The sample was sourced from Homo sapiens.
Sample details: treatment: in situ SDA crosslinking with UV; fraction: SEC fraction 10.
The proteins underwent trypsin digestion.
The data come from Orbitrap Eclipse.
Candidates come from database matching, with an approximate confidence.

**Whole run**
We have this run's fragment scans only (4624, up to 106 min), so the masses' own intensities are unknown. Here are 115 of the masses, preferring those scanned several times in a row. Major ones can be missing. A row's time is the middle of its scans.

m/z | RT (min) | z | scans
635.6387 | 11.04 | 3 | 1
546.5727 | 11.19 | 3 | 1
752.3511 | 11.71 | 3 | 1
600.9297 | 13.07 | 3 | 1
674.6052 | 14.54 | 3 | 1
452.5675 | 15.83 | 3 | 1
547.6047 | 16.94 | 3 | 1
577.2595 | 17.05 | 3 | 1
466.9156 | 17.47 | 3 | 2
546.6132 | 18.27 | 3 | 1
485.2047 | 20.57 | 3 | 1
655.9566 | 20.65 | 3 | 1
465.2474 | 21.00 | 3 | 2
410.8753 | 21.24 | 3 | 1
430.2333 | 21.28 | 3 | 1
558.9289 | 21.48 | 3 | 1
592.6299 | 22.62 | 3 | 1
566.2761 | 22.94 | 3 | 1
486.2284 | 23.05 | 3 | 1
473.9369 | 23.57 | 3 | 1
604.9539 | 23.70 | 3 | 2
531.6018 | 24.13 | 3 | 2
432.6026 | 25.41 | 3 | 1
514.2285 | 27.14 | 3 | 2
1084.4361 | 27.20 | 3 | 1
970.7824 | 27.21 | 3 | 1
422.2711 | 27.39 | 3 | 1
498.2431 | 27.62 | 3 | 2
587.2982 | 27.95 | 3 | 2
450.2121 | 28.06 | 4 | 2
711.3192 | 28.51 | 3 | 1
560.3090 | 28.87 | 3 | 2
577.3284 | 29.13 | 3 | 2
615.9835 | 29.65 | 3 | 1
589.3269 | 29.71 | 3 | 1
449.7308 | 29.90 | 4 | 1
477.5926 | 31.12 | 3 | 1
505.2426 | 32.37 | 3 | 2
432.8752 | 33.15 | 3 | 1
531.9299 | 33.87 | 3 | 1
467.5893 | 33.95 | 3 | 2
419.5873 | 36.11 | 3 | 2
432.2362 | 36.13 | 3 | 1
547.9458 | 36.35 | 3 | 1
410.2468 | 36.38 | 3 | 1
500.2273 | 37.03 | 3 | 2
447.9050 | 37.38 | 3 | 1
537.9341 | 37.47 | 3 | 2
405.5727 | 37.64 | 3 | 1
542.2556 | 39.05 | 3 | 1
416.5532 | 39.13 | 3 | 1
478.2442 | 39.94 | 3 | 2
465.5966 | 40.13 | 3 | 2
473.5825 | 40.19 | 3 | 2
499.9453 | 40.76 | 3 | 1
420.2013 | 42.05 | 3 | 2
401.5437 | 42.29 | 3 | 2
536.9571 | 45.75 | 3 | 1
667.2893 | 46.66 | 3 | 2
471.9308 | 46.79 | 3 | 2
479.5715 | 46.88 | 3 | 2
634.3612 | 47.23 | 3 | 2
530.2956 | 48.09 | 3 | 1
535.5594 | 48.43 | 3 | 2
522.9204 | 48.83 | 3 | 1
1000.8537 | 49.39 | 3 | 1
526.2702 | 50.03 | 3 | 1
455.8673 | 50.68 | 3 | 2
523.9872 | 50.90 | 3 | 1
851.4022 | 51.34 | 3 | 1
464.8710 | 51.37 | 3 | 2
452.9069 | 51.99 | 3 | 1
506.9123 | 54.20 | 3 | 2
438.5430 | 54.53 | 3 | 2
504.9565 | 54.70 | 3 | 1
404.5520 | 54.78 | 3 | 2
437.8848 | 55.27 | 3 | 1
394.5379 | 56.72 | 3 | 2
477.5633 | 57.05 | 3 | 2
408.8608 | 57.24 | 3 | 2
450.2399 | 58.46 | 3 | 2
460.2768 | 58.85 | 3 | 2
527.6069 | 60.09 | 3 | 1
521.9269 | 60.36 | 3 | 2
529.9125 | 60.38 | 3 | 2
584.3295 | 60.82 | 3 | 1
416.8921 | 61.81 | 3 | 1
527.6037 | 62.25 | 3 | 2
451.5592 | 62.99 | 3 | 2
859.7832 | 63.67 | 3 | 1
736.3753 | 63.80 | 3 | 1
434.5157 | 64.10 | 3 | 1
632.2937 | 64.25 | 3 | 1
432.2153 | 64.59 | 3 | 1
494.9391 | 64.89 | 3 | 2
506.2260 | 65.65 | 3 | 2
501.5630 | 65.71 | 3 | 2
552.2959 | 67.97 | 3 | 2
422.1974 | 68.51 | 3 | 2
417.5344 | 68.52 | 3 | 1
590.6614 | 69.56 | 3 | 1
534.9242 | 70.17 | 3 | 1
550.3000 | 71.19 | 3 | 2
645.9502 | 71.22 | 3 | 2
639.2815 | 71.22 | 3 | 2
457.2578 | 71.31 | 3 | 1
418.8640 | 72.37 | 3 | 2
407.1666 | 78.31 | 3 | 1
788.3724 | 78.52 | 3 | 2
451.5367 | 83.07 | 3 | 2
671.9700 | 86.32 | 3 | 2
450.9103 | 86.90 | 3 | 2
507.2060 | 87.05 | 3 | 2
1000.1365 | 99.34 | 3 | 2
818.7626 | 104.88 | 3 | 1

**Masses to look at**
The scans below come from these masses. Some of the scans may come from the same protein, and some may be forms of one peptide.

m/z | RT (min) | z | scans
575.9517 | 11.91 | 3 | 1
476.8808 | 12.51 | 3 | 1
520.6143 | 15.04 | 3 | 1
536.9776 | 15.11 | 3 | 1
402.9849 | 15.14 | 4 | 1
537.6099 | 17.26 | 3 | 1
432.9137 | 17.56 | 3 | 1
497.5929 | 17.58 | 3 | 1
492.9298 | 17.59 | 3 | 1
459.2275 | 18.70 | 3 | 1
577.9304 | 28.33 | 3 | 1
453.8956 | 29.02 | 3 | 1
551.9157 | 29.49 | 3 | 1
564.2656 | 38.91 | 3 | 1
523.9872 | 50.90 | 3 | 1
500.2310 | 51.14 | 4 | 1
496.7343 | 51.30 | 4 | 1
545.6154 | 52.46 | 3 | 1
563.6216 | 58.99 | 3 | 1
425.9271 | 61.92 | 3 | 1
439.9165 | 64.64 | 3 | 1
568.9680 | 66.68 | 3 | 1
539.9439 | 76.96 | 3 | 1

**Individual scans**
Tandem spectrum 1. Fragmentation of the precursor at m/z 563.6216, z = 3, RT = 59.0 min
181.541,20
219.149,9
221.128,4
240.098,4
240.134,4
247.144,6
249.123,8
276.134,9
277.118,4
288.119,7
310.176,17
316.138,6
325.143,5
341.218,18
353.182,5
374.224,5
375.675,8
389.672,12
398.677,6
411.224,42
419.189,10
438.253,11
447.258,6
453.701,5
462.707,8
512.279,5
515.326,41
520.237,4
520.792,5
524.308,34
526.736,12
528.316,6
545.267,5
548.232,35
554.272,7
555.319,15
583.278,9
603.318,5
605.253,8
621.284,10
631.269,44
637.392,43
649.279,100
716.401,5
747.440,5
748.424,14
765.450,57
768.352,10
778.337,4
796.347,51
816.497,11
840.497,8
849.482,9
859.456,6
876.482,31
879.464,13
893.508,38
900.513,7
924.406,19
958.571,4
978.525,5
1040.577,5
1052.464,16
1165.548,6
Sequences that fit:
1) RMMETFQQLITYK, probability 99%
Assignments: 649.279: b5 | 765.450: y6 | 796.347: b6 | 631.269: b5-H2O | 637.392: y5 | 411.224: y3 | 893.508: y7 | 548.232: b4 | 524.308: y4 | 876.482: y7-NH3 | 924.406: b7 | 310.176: y2 | 1052.464: b8 | 748.424: y6-NH3 | 389.672: b6-H2O^2+ | 526.736: b8^2+ | 438.253: y7-H2O^2+ | 768.352: a6 | 419.189: b3 | 621.284: a5 | 583.278: b9^2+ | 276.134: int(FQ) | 462.707: b7^2+ | 249.123: int(TF) | 447.258: y7^2+ | 1165.548: b9 | 398.677: b6^2+ | 316.138: b5-H2O^2+ | 1040.577: y8 | 520.792: y8^2+ | 325.143: b5^2+ | 512.279: y8-NH3^2+ | 747.440: y6-H2O | 453.701: b7-H2O^2+ | 374.224: y6-H2O^2+ | 221.128: int(TF-CO) | 520.237: a4 | 778.337: b6-H2O

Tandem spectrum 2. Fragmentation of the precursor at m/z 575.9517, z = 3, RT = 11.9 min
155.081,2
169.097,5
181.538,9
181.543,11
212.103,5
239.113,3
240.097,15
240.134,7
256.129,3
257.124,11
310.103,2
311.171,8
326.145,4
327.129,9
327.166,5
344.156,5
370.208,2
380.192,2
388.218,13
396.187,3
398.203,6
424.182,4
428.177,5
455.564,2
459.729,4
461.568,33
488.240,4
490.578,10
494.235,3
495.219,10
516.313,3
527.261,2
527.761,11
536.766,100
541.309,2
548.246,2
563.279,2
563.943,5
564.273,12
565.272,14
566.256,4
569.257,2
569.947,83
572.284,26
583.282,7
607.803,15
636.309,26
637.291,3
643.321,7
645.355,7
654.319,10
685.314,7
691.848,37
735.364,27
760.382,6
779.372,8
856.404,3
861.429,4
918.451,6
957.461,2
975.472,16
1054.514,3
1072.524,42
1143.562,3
Sequences that fit:
1) QQSPAAAPGGTDEKPSGK, probability 99%
Assignments: 536.766: y11^2+ | 569.947: precursor-H2O^3+ | 1072.524: y11 | 691.848: y15^2+ | 461.568: y15^3+ | 735.364: y16^2+ | 636.309: b7-H2O | 572.284: y12^2+ | 975.472: y10 | 240.097: b2-NH3 | 607.803: y13^2+ | 565.272: b6-H2O | 388.218: y4 | 257.124: b2 | 527.761: y11-H2O^2+ | 490.578: y16^3+ | 654.319: b7 | 495.219: b5-NH3 | 327.129: b3-NH3 | 311.171: int(PAAA) | 643.321: y14^2+ | 583.282: b6 | 240.134: int(PAA) | 645.355: y6 | 760.382: y7 | 918.451: y9 | 212.103: int(PGG) | 327.166: int(SPAA) | 344.156: b3 | 169.097: int(PA) | 428.177: int(PGGTD) | 326.145: b3-H2O | 566.256: b6-NH3 | 424.182: b4-NH3 | 459.729: y9^2+ | 861.429: y8 | 488.240: y10^2+ | 1143.562: y12 | 494.235: b5-H2O | 239.113: b2-H2O | 516.313: y5 | 256.129: int(SPA) | 637.291: b7-NH3 | 1054.514: y11-H2O | 370.208: y4-H2O | 155.081: int(PG) | 957.461: y10-H2O | 563.279: y12-H2O^2+

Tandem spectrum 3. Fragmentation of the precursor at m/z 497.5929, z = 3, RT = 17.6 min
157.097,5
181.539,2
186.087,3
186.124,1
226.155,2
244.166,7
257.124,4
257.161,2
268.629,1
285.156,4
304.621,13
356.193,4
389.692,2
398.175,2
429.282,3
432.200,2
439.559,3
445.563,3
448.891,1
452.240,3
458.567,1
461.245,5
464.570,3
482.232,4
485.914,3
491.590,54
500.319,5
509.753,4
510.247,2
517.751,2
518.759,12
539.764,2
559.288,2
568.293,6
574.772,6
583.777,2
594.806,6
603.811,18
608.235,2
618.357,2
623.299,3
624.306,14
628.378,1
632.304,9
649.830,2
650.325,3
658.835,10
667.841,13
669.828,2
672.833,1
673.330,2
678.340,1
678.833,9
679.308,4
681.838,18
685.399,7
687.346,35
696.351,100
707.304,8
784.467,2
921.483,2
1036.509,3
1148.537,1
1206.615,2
Sequences that fit:
1) VGQAVDVVGQAGKPK + a calcium ion in place of two protons (+37.947 Da) (site open), probability 90%
Assignments: 696.351: y14^2+ | 491.590: precursor-H2O^3+ | 687.346: y14-H2O^2+ | 603.811: y12^2+ | 624.306: b13^2+ | 667.841: y13^2+ | 518.759: y10^2+ | 658.835: y13-H2O^2+ | 707.304: b7 | 685.399: y7 | 244.166: y2 | 594.806: y12-H2O^2+ | 568.293: y11^2+ | 500.319: y5 | 157.097: b2 | 285.156: b3 | 679.308: a7 | 356.193: b4 | 509.753: y10-H2O^2+ | 257.124: int(GQA) | 464.570: y14^3+ | 445.563: y13^3+ | 186.087: int(GQ) | 429.282: y4 | 1036.509: y10 | 559.288: y11-H2O^2+ | 226.155: y2-H2O | 257.161: a3 | 784.467: y8 | 1206.615: y12 | 673.330: b14^2+ iso1 | 608.235: b6 | 510.247: y10-NH3^2+ | 672.833: b14^2+ | 628.378: y6 | 186.124: int(GK)

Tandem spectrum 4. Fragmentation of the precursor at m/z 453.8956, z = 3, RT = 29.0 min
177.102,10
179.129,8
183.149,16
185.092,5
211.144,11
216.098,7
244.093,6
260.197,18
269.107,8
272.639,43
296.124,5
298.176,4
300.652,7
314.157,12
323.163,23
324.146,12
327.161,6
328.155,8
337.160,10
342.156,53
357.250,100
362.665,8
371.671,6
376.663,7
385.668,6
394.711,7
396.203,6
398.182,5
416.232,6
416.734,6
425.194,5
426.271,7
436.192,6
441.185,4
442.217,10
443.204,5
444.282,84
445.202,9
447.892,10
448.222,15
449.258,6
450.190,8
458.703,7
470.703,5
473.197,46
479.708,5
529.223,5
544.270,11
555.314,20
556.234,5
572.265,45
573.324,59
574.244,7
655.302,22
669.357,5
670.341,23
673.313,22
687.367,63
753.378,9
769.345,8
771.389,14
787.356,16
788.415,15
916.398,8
Sequences that fit:
1) GFHMVTNESPLK, probability 99%
Assignments: 357.250: y3 | 444.282: y4 | 687.367: y6 | 573.324: y5 | 342.156: b3 | 473.197: b4 | 572.265: b5 | 670.341: y6-NH3 | 655.302: b6-H2O | 673.313: b6 | 555.314: y5-H2O | 260.197: y2 | 787.356: b7 | 183.149: int(PL-CO) | 788.415: y7 | 448.222: precursor-NH3^3+ | 771.389: y7-NH3 | 324.146: b3-H2O | 314.157: a3 | 544.270: a5 | 211.144: int(PL) | 447.892: precursor-H2O^3+ | 177.102: a2 | 337.160: b6^2+ | 445.202: a4 | 916.398: b8 | 769.345: b7-H2O | 450.190: b8-NH3^2+ | 179.129: y3^2+ | 328.155: b6-H2O^2+ | 269.107: int(HM) | 426.271: y4-H2O | 216.098: int(TN) | 458.703: b8^2+ | 394.711: y7^2+ | 244.093: int(NE) | 385.668: b7-NH3^2+ | 185.092: int(SP) | 669.357: y6-H2O | 298.176: int(SPL)

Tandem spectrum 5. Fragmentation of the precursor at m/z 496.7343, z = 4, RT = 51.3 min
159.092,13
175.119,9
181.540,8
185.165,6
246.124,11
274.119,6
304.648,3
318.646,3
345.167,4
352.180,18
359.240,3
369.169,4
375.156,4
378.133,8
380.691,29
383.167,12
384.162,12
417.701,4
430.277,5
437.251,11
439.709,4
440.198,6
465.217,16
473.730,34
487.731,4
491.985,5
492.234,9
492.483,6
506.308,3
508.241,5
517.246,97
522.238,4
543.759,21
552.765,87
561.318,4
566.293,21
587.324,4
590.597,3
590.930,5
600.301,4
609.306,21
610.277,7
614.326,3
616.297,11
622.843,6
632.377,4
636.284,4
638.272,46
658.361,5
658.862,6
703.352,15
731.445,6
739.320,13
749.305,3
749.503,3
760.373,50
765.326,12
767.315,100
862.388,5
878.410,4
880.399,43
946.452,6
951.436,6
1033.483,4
Sequences that fit:
1) LVGSQEELASWGHEYVR with an aluminium ion in place of three protons (+23.958 Da) (unlocalised), probability 90%
Assignments: 767.315: b7 | 517.246: y8^2+ | 552.765: y9^2+ | 760.373: y6 | 638.272: b6 | 880.399: b8 | 473.730: y7^2+ | 380.691: y6^2+ | 566.293: y4 | 609.306: y10^2+ | 543.759: y9-H2O^2+ | 352.180: y5^2+ | 465.217: y7-NH3^2+ | 703.352: y5 | 159.092: W immonium | 739.320: a7 | 765.326: b14-H2O^2+ | 246.124: int(SW-CO) | 437.251: y3 | 175.119: y1 | 492.234: precursor-H2O^4+ | 610.277: a6 | 492.483: precursor-H2O^4+ iso1 | 951.436: b9 | 946.452: y7 | 274.119: int(SW) | 185.165: a2 | 508.241: y8-H2O^2+ | 862.388: b8-H2O | 600.301: y10-H2O^2+ | 345.167: y8^3+ | 1033.483: y8 | 749.305: b7-H2O

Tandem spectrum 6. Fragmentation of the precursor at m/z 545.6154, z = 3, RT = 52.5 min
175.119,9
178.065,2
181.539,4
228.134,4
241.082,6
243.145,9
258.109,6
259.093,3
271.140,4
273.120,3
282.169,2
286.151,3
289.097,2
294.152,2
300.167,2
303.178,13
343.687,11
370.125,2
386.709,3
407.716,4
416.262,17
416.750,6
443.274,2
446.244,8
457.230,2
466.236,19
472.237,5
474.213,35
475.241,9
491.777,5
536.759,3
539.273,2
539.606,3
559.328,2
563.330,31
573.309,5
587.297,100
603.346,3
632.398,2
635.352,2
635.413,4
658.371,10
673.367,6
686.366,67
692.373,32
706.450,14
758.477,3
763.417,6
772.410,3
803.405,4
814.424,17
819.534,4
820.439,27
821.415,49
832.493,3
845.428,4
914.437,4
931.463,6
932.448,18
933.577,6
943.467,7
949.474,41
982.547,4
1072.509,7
Sequences that fit:
1) RAMDLVQEEFLQR, probability 99%
Assignments: 587.297: b5 | 686.366: b6 | 821.415: y6 | 949.474: y7 | 474.213: b4 | 692.373: y5 | 563.330: y4 | 466.236: y7-H2O^2+ | 932.448: y7-NH3 | 416.262: y3 | 814.424: b7 | 303.178: y2 | 343.687: b6^2+ | 658.371: a6 | 475.241: y7^2+ | 175.119: y1 | 1072.509: b9 | 943.467: b8 | 258.109: int(QE) | 241.082: int(EE-H2O) | 931.463: y7-H2O | 472.237: b8^2+ | 407.716: b7^2+ | 228.134: int(VQ) | 803.405: y6-H2O | 286.151: y2-NH3 | 536.759: b9^2+ | 259.093: int(EE) | 294.152: b5^2+ | 282.169: y4^2+

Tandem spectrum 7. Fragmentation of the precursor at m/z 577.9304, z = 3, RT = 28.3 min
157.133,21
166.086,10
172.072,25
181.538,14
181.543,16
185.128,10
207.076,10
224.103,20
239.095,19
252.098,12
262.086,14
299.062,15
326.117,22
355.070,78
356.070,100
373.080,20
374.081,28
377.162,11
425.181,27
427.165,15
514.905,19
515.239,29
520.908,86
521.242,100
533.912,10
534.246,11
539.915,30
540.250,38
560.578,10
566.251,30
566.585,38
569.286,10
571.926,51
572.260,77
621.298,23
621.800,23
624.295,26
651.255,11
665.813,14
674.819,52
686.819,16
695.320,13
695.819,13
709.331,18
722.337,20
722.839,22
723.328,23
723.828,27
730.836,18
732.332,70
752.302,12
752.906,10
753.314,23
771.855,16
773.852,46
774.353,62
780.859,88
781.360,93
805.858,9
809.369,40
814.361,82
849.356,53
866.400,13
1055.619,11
Sequences that fit:
1) NGPDTERLPTSHTC(cam)F, probability 99%
Assignments: 521.242: y13^3+ iso1 | 781.360: y13^2+ iso1 | 780.859: y13^2+ | 520.908: y13^3+ | 572.260: precursor-NH3^3+ | 732.332: y12^2+ | 849.356: y7 | 674.819: y11^2+ | 571.926: precursor-H2O^3+ | 809.369: y14^2+ | 540.250: y14^3+ iso1 | 539.915: y14^3+ | 723.828: y12-H2O^2+ iso1 | 425.181: y7^2+ | 624.295: y10^2+ | 172.072: b2 | 723.328: y12-H2O^2+ | 753.314: b7-NH3 | 326.117: y2 | 771.855: y13-H2O^2+ | 427.165: y3 | 665.813: y11-H2O^2+ | 695.819: b13-NH3^2+ iso1 | 695.320: b13-NH3^2+ | 866.400: b8-NH3 | 752.302: y6 | 252.098: b3-NH3 | 651.255: y5 | 377.162: b7-NH3^2+ | 166.086: y1

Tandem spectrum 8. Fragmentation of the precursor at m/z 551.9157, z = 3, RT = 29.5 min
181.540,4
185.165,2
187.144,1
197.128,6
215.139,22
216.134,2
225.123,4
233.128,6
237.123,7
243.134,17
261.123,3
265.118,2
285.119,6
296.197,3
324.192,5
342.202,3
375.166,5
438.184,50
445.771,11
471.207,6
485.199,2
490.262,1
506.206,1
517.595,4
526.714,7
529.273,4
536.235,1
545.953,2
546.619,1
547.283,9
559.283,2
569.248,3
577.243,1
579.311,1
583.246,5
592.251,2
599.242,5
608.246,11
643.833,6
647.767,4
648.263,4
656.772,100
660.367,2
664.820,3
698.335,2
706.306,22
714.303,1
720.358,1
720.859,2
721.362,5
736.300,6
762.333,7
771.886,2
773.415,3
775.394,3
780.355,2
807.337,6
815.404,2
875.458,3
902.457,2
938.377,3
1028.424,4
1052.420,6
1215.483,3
Sequences that fit:
1) EIVPYNMAHNAEHE, probability 99%
Assignments: 656.772: y11^2+ | 438.184: y11^3+ | 706.306: y12^2+ | 215.139: a2 | 243.134: b2 | 608.246: y10^2+ | 526.714: y9^2+ | 1052.420: y9 | 736.300: y6 | 471.207: y12^3+ | 807.337: y7 | 197.128: int(VP) | 285.119: y2 | 233.128: int(PY-CO) | 375.166: int(PYN) | 324.192: b3-H2O | 599.242: y5 | 225.123: b2-H2O | 648.263: y11-NH3^2+ | 647.767: y11-H2O^2+ | 342.202: b3 | 938.377: y8 | 261.123: int(PY) | 1215.483: y10 | 485.199: y4 | 577.243: int(PYNMA) | 506.206: int(PYNM) | 714.303: int(PYNMAH)

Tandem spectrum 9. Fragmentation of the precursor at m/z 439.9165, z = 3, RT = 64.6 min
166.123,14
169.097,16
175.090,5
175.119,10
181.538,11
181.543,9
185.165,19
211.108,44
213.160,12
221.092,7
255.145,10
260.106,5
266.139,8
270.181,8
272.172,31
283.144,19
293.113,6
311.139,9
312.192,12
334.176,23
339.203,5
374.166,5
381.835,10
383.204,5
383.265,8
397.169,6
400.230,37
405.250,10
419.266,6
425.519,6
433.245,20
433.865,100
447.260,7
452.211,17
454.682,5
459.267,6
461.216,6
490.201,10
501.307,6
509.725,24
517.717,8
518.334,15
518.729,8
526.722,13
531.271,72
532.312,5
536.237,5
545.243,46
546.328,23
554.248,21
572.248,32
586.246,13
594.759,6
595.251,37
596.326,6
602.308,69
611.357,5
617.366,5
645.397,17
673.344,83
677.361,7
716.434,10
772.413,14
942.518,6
Sequences that fit:
1) VLYGLVAAMQPR, probability 99%
Assignments: 673.344: y6 | 531.271: y4 | 602.308: y5 | 400.230: y3 | 272.172: y2 | 334.176: int(LYG) | 546.328: b5 | 433.245: b4 | 185.165: a2 | 645.397: b6 | 518.334: a5 | 772.413: y7 | 213.160: b2 | 255.145: y2-NH3 | 405.250: a4 | 175.119: y1 | 716.434: b7 | 270.181: int(GLV) | 266.139: y4^2+ | 221.092: int(YG) | 447.260: int(LYGL) | 942.518: y9 | 383.204: y3-NH3 | 260.106: int(MQ)

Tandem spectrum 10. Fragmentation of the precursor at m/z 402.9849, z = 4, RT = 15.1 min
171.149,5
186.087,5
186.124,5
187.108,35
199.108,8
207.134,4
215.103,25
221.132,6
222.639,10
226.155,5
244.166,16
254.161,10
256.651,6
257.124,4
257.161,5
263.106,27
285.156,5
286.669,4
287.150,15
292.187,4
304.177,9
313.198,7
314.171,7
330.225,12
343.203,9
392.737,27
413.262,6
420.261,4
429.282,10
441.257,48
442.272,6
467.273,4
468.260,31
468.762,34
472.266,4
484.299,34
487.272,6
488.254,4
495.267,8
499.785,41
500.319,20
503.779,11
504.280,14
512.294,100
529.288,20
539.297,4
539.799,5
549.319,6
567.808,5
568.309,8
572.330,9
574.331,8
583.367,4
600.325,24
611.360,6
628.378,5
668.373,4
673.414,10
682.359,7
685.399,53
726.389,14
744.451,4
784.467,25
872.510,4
Relative to scan 3, this peptide measures about 118.15 Da heavier. The peaks in common include scan 3's y2, y4, y5, y6, y7 and y8. Shifted by that mass: scan 3's b6 to 726.389 (b7 here).
Sequences that fit:
1) RVGQAVDVVGQAGKPK, probability 99%
Assignments: 512.294: b5 | 685.399: y7 | 441.257: b4 | 499.785: y10^2+ | 187.108: int(VD-CO) | 484.299: a5 | 392.737: y8^2+ | 784.467: y8 | 215.103: int(VD) | 500.319: y5 | 244.166: y2 | 726.389: b7 | 429.282: y4 | 343.203: y7^2+ | 495.267: b5-NH3 | 313.198: b3 | 314.171: int(VDV) | 413.262: a4 | 221.132: b4^2+ | 256.651: b5^2+ | 549.319: y11^2+ | 611.360: b6 | 442.272: y9^2+ | 257.161: int(AGK) | 226.155: y2-H2O | 628.378: y6 | 186.087: int(GQ) | 186.124: int(GK) | 285.156: int(VGQ) | 668.373: y7-NH3 | 257.124: int(GQA) | 583.367: a6

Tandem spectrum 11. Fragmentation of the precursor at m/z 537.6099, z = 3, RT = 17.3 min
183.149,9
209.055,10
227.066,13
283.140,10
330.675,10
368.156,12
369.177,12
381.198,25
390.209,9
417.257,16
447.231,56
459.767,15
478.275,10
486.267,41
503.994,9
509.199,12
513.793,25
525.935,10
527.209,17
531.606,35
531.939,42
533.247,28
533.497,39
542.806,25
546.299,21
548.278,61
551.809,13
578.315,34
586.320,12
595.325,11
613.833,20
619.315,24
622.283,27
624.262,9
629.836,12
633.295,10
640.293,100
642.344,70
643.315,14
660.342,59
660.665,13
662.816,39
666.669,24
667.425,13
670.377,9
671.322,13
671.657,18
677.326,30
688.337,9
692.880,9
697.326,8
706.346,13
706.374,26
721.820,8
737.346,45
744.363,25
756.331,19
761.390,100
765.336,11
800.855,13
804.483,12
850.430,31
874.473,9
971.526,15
Sequences that fit:
1) EN(-nh3)GDKIPITNENRK, probability 75%
Assignments: 761.390: y6 | 640.293: b6 | 660.342: y5 | 737.346: b7 | 531.939: precursor-H2O^3+ iso1 | 486.267: y8^2+ | 531.606: precursor-H2O^3+ | 850.430: b8 | 622.283: b6-H2O | 381.198: y6^2+ | 744.363: y6-NH3 | 542.806: y9^2+ | 546.299: y4 | 527.209: b5 | 417.257: y3 | 971.526: y8 | 643.315: y5-NH3 | 227.066: b2 | 369.177: b7^2+ | 509.199: b5-H2O | 330.675: y5^2+ | 209.055: b2-H2O | 692.880: y12^2+ | 874.473: y7

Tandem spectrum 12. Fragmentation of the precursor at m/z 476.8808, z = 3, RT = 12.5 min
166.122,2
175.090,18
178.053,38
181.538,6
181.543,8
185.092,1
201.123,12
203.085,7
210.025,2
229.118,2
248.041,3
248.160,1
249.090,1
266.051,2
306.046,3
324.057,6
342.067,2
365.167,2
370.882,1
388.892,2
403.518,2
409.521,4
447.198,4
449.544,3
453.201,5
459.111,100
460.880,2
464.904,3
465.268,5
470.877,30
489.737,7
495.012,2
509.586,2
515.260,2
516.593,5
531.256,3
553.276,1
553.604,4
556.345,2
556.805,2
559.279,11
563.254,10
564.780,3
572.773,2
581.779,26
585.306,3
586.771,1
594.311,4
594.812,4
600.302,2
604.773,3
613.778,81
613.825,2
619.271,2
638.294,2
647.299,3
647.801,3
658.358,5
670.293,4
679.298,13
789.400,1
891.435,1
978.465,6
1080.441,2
Sequences that fit:
1) AMTM(ox)SGEREC(cam)LK, probability 90%
Assignments: 613.778: y10^2+ | 470.877: precursor-H2O^3+ | 581.779: y10-CH4SO^2+ | 175.090: a2 | 679.298: y11^2+ | 563.254: y9^2+ | 203.085: b2 | 489.737: y8^2+ | 978.465: y8 | 453.201: y11^3+ | 670.293: y11-H2O^2+ | 409.521: y10^3+ | 531.256: y4-H2O | 604.773: y10-H2O^2+ | 647.801: y11-CH4SO^2+ iso1 | 647.299: y11-CH4SO^2+ | 891.435: y7

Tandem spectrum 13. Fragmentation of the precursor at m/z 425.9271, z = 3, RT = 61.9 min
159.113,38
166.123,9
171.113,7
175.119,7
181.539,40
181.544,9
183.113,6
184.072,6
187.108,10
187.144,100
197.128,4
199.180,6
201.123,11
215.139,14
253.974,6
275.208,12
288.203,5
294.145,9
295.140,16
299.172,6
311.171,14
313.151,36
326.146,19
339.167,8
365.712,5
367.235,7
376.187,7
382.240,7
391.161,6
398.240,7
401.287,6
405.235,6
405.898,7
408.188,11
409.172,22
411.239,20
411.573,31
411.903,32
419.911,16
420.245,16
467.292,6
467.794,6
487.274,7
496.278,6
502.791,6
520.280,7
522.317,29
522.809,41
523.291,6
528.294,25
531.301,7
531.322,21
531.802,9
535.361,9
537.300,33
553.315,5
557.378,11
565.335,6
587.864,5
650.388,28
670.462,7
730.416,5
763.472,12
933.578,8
Sequences that fit:
1) TIQGLIDFIKK, probability 99%
Assignments: 187.144: a2 | 522.809: y9-NH3^2+ | 522.317: y9-H2O^2+ | 650.388: y5 | 531.322: y9^2+ | 215.139: b2 | 763.472: y6 | 275.208: y2 | 535.361: y4 | 933.578: y8 | 382.240: y6^2+ | 376.187: int(IDF) | 299.172: int(IQG) | 496.278: b5-NH3 | 467.794: y8^2+ iso1 | 467.292: y8^2+ | 565.335: b10^2+ | 587.864: y10^2+ | 197.128: b2-H2O

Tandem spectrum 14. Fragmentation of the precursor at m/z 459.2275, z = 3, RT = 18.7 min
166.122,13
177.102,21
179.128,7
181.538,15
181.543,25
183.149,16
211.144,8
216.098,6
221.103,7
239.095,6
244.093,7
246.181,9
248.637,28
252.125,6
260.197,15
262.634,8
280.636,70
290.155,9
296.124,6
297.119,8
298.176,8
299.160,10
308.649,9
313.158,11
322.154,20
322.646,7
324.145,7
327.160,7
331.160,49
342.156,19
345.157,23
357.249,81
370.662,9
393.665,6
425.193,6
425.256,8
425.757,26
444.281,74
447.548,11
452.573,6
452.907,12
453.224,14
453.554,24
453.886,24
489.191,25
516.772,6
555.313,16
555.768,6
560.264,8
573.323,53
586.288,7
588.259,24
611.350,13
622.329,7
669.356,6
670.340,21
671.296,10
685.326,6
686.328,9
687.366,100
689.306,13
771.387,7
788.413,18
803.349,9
Relative to scan 4, this peptide measures about 16.00 Da heavier. Shared peaks include scan 4's b3, y2, y3, y3^2+, y4, y5, y6 and y7. Moved by the same mass, divided by the ion's charge: that scan's b4 to 489.191, b5 to 588.259, b6 to 689.306, b6^2+ to 345.157, b7 to 803.349.
Sequences that fit:
1) GFHM(ox)VTNESPLK, probability 99%
Assignments: 687.366: y6 | 357.249: y3 | 444.281: y4 | 573.323: y5 | 489.191: b4 | 588.259: b5 | 453.886: precursor-NH3^3+ iso1 | 453.554: precursor-NH3^3+ | 345.157: b6^2+ | 177.102: a2 | 670.340: y6-NH3 | 342.156: b3 | 788.413: y7 | 183.149: int(PL-CO) | 555.313: y5-H2O | 260.197: y2 | 453.224: precursor-H2O^3+ | 689.306: b6 | 671.296: b6-H2O | 803.349: b7 | 211.144: int(PL) | 560.264: a5 | 298.176: int(SPL) | 771.387: y7-NH3 | 244.093: int(NE) | 324.145: b3-H2O | 179.128: y3^2+ | 586.288: y10^2+ | 669.356: y6-H2O | 393.665: b7-NH3^2+ | 425.193: b4-CH4SO | 216.098: int(TN)

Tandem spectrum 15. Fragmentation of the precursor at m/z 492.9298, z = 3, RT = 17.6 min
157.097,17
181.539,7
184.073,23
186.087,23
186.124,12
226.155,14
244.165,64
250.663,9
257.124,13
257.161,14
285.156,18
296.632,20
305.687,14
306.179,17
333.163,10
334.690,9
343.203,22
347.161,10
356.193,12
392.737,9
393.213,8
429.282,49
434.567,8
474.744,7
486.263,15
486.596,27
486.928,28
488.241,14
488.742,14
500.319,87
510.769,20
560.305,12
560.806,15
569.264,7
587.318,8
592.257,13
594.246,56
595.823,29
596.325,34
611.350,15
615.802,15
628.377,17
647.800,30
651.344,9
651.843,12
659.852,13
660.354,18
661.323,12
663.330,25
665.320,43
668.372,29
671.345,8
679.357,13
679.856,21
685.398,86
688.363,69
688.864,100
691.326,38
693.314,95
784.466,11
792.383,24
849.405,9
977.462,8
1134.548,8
Relative to scan 3, this peptide measures about 13.99 Da lighter. The peaks in common include scan 3's b3, b4, y2, y4, y5, y6, y7 and y8. Shifted by that mass: scan 3's b6 to 594.246, b7 to 693.314.
Sequences that fit:
1) VGQAVDVVGQAGKPK with an aluminium ion in place of three protons (+23.958 Da) (unlocalised), probability 90%
Assignments: 693.314: b7 | 500.319: y5 | 685.398: y7 | 244.165: y2 | 594.246: b6 | 429.282: y4 | 665.320: a7 | 668.372: y7-NH3 | 486.928: precursor-H2O^3+ | 792.383: b8 | 186.087: int(GQ) | 343.203: y7^2+ | 285.156: b3 | 157.097: b2 | 628.377: y6 | 306.179: y6-NH3^2+ | 611.350: y6-NH3 | 257.161: a3 | 226.155: y2-H2O | 257.124: int(GQA) | 651.843: y13-H2O^2+ | 356.193: b4 | 186.124: int(GK) | 784.466: y8 | 250.663: y5^2+ | 334.690: y7-NH3^2+ | 849.405: b9 | 392.737: y8^2+ | 977.462: b10

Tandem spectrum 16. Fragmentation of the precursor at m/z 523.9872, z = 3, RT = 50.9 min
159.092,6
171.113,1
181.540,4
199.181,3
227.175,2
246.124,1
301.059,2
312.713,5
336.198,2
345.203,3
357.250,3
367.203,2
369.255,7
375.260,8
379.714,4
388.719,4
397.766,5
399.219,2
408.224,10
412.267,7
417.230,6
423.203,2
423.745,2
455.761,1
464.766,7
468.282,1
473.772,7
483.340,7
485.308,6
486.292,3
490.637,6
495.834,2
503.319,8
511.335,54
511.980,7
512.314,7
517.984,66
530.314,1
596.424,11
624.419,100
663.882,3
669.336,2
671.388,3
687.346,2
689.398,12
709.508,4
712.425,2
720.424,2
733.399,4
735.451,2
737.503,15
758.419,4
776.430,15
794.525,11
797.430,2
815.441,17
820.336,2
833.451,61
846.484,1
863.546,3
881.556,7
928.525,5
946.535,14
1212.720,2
Sequences that fit:
1) VLAINILGRFLLNN, probability 50%
Assignments: 517.984: precursor-H2O^3+ | 833.451: y7 | 776.430: y6 | 946.535: y8 | 473.772: y8^2+ | 417.230: y7^2+ | 388.719: y6^2+ | 530.314: y9^2+

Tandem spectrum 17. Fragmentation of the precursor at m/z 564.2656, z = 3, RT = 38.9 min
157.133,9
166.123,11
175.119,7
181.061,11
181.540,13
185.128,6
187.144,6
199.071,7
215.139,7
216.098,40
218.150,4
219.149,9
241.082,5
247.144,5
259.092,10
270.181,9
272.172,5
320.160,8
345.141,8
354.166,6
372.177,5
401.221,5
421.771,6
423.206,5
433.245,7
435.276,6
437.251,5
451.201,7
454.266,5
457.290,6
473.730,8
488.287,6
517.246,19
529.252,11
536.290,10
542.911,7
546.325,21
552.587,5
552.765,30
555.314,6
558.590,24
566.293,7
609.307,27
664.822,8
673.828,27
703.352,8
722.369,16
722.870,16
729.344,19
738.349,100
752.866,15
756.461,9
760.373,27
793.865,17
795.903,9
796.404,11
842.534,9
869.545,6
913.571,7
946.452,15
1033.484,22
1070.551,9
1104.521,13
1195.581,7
Compared with scan 5, this peptide measures about 293.13 Da lighter. The peaks in common include scan 5's y5, y6, y7, y7^2+, y8, y8^2+, y9^2+ and y10^2+. Shifted by that mass: scan 5's b6 to 345.141 (b3 here).
Sequences that fit:
1) SQEELASWGHEYVR, probability 99%
Assignments: 738.349: y12^2+ | 216.098: b2 | 552.765: y9^2+ | 609.307: y10^2+ | 760.373: y6 | 673.828: y11^2+ | 558.590: precursor-NH3^3+ | 1033.484: y8 | 517.246: y8^2+ | 729.344: y12-H2O^2+ | 793.865: y13-NH3^2+ | 946.452: y7 | 1104.521: y9 | 259.092: int(EE) | 157.133: int(LA-CO) | 664.822: y11-H2O^2+ | 345.141: b3 | 703.352: y5 | 473.730: y7^2+ | 566.293: y4 | 175.119: y1 | 199.071: b2-NH3 | 185.128: int(LA) | 372.177: y6-NH3^2+ | 437.251: y3 | 241.082: int(EE-H2O)

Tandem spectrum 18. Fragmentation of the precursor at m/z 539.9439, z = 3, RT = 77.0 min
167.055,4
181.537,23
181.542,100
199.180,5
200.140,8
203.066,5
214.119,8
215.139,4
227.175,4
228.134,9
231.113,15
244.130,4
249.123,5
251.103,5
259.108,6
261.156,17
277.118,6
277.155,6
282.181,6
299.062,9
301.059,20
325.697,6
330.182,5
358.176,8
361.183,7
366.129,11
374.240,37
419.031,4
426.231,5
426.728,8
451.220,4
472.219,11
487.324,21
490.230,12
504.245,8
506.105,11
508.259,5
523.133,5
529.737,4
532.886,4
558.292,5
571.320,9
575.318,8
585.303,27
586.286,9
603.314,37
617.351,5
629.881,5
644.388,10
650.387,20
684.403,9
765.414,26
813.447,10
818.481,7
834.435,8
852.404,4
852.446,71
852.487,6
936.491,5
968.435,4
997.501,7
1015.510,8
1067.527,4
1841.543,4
Sequences that fit:
1) EFVNLYSDYILNK, probability 99%
Assignments: 852.446: y7 | 374.240: y3 | 603.314: b5 | 585.303: b5-H2O | 765.414: y6 | 487.324: y4 | 650.387: y5 | 261.156: y2 | 490.230: b4 | 366.129: int(YSD) | 472.219: b4-H2O | 228.134: int(NL) | 586.286: b5-NH3 | 834.435: y7-H2O | 358.176: b3-H2O | 1015.510: y8 | 426.728: y7^2+ | 200.140: int(NL-CO) | 575.318: a5 | 214.119: int(VN) | 997.501: y8-H2O | 259.108: b2-H2O | 277.155: int(LY) | 277.118: b2 | 325.697: y5^2+ | 508.259: y8^2+ | 249.123: a2 | 251.103: int(YS) | 203.066: int(SD) | 199.180: int(IL-CO) | 244.130: y2-NH3 | 968.435: b8 | 227.175: int(IL)

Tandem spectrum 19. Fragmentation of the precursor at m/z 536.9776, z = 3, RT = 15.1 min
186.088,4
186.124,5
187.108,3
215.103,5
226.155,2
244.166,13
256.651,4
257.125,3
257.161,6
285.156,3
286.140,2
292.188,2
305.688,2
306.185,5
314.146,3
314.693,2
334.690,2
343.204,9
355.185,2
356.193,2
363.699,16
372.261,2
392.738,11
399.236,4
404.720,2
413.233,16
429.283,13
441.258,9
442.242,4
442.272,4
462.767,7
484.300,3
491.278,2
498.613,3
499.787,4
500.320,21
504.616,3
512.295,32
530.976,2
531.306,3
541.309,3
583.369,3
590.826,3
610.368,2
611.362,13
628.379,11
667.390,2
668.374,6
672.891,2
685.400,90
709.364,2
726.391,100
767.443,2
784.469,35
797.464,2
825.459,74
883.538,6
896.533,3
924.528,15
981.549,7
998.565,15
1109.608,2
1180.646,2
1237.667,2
The same neutral mass as scan 10, in a different charge state and at about the same time. Shared peaks include that scan's y5, y6, y7, y7^2+, y8, y8^2+, y9^2+ and y10^2+.
Sequences that fit:
1) RVGQAVDVVGQAGKPK, probability 99%
Assignments: 726.391: b7 | 685.400: y7 | 825.459: b8 | 784.469: y8 | 512.295: b5 | 500.320: y5 | 413.233: b8^2+ | 363.699: b7^2+ | 998.565: y10 | 924.528: b9 | 429.283: y4 | 611.362: b6 | 244.166: y2 | 392.738: y8^2+ | 628.379: y6 | 343.204: y7^2+ | 441.258: b4 | 981.549: b10 | 462.767: b9^2+ | 883.538: y9 | 257.161: int(AGK) | 668.374: y7-NH3 | 215.103: int(VD) | 306.185: b6^2+ | 186.124: int(GK) | 442.272: y9^2+ | 499.787: y10^2+ | 186.088: int(GQ) | 256.651: b5^2+ | 531.306: precursor-NH3^3+ | 590.826: b12^2+ | 257.125: int(GQA) | 896.533: a9 | 187.108: int(VD-CO) | 285.156: int(VGQ) | 314.146: int(GQAG) | 583.369: a6 | 484.300: a5 | 491.278: b10^2+ | 404.720: b8-NH3^2+ | 1109.608: b11 | 226.155: y2-H2O | 372.261: y3 | 1237.667: b13 | 530.976: precursor-H2O^3+ | 314.693: y6^2+ | 334.690: y7-NH3^2+ | 709.364: b7-NH3 | 767.443: y8-NH3 | 1180.646: b12 | 286.140: int(AVD) | 797.464: a8 | 355.185: b7-NH3^2+ | 356.193: int(VGQA)

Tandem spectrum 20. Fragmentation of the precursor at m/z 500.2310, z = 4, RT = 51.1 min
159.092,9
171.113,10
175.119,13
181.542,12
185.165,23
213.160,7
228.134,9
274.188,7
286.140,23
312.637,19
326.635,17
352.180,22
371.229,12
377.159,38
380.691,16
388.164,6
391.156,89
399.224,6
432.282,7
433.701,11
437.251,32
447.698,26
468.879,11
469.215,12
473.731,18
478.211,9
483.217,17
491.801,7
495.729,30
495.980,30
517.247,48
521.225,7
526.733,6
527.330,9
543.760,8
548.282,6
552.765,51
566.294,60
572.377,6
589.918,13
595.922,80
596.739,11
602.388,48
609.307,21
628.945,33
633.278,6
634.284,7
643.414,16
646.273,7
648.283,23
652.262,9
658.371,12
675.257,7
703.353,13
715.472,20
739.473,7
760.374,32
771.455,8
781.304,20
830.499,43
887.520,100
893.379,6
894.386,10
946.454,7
Relative to scan 5, this peptide measures about 13.99 Da heavier. Recurring here: that scan's y5^2+, y6, y6^2+, y7, y7^2+, y8^2+, y9^2+ and y10^2+. Shifted by that mass: scan 5's b6 to 652.262, b7 to 781.304, b8 to 894.386.
Sequences that fit:
1) LVGSQEELASWGHEYVR with a calcium ion in place of two protons (+37.947 Da); the site is not settled, probability 90%
Assignments: 595.922: y15^3+ | 566.294: y4 | 552.765: y9^2+ | 517.247: y8^2+ | 628.945: y16^3+ | 760.374: y6 | 437.251: y3 | 495.980: precursor-NH3^4+ | 495.729: precursor-H2O^4+ | 185.165: a2 | 352.180: y5^2+ | 609.307: y10^2+ | 781.304: b7 | 473.731: y7^2+ | 380.691: y6^2+ | 703.353: y5 | 175.119: y1 | 894.386: b8 | 159.092: W immonium | 652.262: b6 | 543.760: y9-H2O^2+ | 213.160: b2 | 946.454: y7 | 274.188: y2 | 893.379: y15^2+ | 548.282: y4-H2O

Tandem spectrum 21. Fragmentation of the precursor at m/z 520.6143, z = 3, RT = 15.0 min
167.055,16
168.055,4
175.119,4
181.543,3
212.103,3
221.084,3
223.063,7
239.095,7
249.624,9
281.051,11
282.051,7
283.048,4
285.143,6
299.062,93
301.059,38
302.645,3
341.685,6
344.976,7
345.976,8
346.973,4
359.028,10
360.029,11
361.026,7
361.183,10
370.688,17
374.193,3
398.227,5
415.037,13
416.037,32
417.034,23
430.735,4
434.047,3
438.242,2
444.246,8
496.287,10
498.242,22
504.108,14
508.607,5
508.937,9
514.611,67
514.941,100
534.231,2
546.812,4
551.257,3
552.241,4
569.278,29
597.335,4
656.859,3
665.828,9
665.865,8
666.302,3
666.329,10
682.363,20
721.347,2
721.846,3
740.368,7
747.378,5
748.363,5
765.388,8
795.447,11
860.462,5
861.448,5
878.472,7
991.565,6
Sequences that fit:
1) QTHTTPVLLAHGER, probability 99%
Assignments: 514.941: precursor-NH3^3+ | 514.611: precursor-H2O^3+ | 498.242: y4 | 682.363: y6 | 795.447: y7 | 361.183: y3 | 496.287: b9^2+ | 249.624: y4^2+ | 444.246: y12^3+ | 665.865: y12^2+ | 765.388: b7 | 878.472: b8 | 991.565: b9 | 341.685: y6^2+ | 861.448: b8-NH3 | 748.363: b7-NH3 | 747.378: b7-H2O | 398.227: y7^2+ | 860.462: b8-H2O | 546.812: y10^2+ | 597.335: y11^2+ | 430.735: b8-H2O^2+ | 175.119: y1 | 552.241: b5-NH3 | 374.193: b7-H2O^2+ | 656.859: y12-H2O^2+ | 551.257: b5-H2O | 212.103: b2-H2O

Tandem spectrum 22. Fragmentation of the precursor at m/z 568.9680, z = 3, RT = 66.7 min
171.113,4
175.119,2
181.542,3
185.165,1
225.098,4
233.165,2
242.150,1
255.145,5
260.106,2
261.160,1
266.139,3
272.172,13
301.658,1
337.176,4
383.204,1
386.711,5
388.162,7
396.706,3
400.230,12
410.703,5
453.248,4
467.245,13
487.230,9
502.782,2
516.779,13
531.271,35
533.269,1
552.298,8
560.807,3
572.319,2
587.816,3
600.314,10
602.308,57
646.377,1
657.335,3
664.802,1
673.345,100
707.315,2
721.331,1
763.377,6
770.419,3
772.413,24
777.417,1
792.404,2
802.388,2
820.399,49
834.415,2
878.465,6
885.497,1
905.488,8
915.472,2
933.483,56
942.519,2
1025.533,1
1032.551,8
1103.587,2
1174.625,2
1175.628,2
Compared with scan 9, the neutral mass is about 387.15 Da heavier. Recurring here: scan 9's y2, y3, y4, y4^2+, y5, y6, y7 and y9. Moved by the same mass: that scan's b2 to 600.314 (b5 here), b4 to 820.399 (b7 here), b5 to 933.483 (b8 here), b6 to 1032.551 (b9 here), b7 to 1103.587 (b10 here).
Sequences that fit:
1) SHYVLYGLVAAMQPR, probability 99%
Assignments: 673.345: y6 | 602.308: y5 | 933.483: b8 | 820.399: b7 | 531.271: y4 | 772.413: y7 | 516.779: b9^2+ | 467.245: b8^2+ | 272.172: y2 | 400.230: y3 | 600.314: b5 | 487.230: b4 | 1032.551: b9 | 552.298: b10^2+ | 905.488: a8 | 388.162: b3 | 763.377: b6 | 255.145: y2-NH3 | 386.711: y7^2+ | 410.703: b7^2+ | 171.113: int(GL) | 225.098: b2 | 337.176: y6^2+ | 587.816: b11^2+ | 266.139: y4^2+ | 942.519: y9 | 792.404: a7 | 1103.587: b10 | 802.388: b7-H2O | 260.106: int(MQ) | 915.472: b8-H2O | 1175.628: b11 iso1 | 175.119: y1 | 572.319: a5 | 1174.625: b11 | 301.658: y5^2+ | 242.150: int(VAA) | 383.204: y3-NH3 | 885.497: y8

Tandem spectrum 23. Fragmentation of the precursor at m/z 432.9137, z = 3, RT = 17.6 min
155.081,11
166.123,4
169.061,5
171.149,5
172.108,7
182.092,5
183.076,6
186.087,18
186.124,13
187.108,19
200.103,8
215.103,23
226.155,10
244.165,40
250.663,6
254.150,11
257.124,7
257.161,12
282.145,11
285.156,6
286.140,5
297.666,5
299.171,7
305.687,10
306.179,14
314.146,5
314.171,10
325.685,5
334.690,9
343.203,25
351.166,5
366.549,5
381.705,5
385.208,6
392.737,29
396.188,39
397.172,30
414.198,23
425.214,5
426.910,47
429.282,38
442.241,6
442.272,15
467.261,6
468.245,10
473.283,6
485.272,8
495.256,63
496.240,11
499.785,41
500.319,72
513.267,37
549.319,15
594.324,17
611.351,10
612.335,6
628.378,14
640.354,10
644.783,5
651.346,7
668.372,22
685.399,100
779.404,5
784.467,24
Relative to scan 10, the neutral mass is about 312.19 Da lighter. Recurring here: that scan's y6, y7, y7^2+, y8, y8^2+, y9^2+, y10^2+ and y11^2+. Moved by the same mass: that scan's b5 to 200.103 (b2 here), b6 to 299.171 (b3 here), b7 to 414.198 (b4 here).
Sequences that fit:
1) QAVDVVGQAGKPK, probability 99%
Assignments: 685.399: y7 | 500.319: y5 | 495.256: b5-H2O | 426.910: precursor-H2O^3+ | 499.785: y10^2+ | 244.165: y2 | 396.188: b4-H2O | 429.282: y4 | 513.267: b5 | 397.172: b4-NH3 | 392.737: y8^2+ | 343.203: y7^2+ | 784.467: y8 | 215.103: int(VD) | 414.198: b4 | 668.372: y7-NH3 | 187.108: int(VD-CO) | 186.087: int(GQ) | 594.324: b6-H2O | 442.272: y9^2+ | 549.319: y11^2+ | 628.378: y6 | 306.179: y6-NH3^2+ | 186.124: int(GK) | 257.161: int(AGK) | 496.240: b5-NH3 | 282.145: b3-NH3 | 314.171: int(VDV) | 226.155: y2-H2O | 611.351: y6-NH3 | 334.690: y7-NH3^2+ | 200.103: b2 | 485.272: a5 | 257.124: int(GQA) | 172.108: a2 | 651.346: b7-H2O | 299.171: b3 | 250.663: y5^2+ | 183.076: b2-NH3 | 612.335: b6 | 285.156: int(VGQ) | 385.208: int(AVDV) | 286.140: int(AVD) | 314.146: int(GQAG) | 182.092: b2-H2O | 779.404: b8-H2O | 366.549: y11^3+

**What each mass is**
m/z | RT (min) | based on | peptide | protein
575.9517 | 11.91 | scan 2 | QQSPAAAPGGTDEKPSGK | PSMD2
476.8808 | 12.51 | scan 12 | AMTM(ox)SGEREC(cam)LK | PSMD2
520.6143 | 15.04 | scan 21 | QTHTTPVLLAHGER | PSMD2
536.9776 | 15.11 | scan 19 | RVGQAVDVVGQAGKPK | PSMD2
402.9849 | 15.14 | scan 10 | RVGQAVDVVGQAGKPK | PSMD2
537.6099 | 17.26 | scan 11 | EN(-nh3)GDKIPITNENRK (uncertain) | UBE3A, if the peptide is right
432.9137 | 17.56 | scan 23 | QAVDVVGQAGKPK | PSMD2
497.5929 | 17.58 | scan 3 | VGQAVDVVGQAGKPK + a calcium ion in place of two protons (+37.947 Da) (site open) | PSMD2
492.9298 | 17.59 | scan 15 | VGQAVDVVGQAGKPK + an aluminium ion in place of three protons (+23.958 Da) (site open) | PSMD2
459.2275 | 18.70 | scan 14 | GFHM(ox)VTNESPLK | UBE3A
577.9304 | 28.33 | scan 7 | NGPDTERLPTSHTC(cam)F | UBE3A
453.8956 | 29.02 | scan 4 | GFHMVTNESPLK | UBE3A
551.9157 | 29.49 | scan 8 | EIVPYNMAHNAEHE | PSMD2
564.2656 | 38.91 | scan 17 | SQEELASWGHEYVR | PSMD2
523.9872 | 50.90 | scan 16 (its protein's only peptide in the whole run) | VLAINILGRFLLNN (uncertain) | AP1G1, if the peptide is right (rests on one peptide)
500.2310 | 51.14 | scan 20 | LVGSQEELASWGHEYVR, carrying a calcium ion in place of two protons (+37.947 Da) at an undetermined site | PSMD2
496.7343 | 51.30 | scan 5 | LVGSQEELASWGHEYVR, carrying an aluminium ion in place of three protons (+23.958 Da) at an undetermined site | PSMD2
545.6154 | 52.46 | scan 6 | RAMDLVQEEFLQR | MYG1
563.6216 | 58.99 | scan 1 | RMMETFQQLITYK | UBE3A
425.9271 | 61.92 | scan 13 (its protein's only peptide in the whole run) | TIQGLIDFIKK | ATG12 (rests on one peptide)
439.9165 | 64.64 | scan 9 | VLYGLVAAMQPR | PSMD2
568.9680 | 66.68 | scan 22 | SHYVLYGLVAAMQPR | PSMD2
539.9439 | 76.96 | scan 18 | EFVNLYSDYILNK | UBE3A

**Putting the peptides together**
- Scans 1, 4, 7, 14 and 18: 4 peptides of Ubiquitin-protein ligase E3A (UBE3A, Q05086). These scans cover residues 338-350, 712-724, 736-747 and 830-844 of its 875 residues. Scan 11 may belong here too.
- Scans 2, 3, 5, 8, 9, 10, 12, 15, 17, 19, 20, 21, 22 and 23: 11 peptides of 26S proteasome non-ATPase regulatory subunit 2 (PSMD2, Q13200). These scans cover residues 14-31, 130-141, 144-160, 190-203, 814-828, 845-860 and 866-879 of its 908 residues.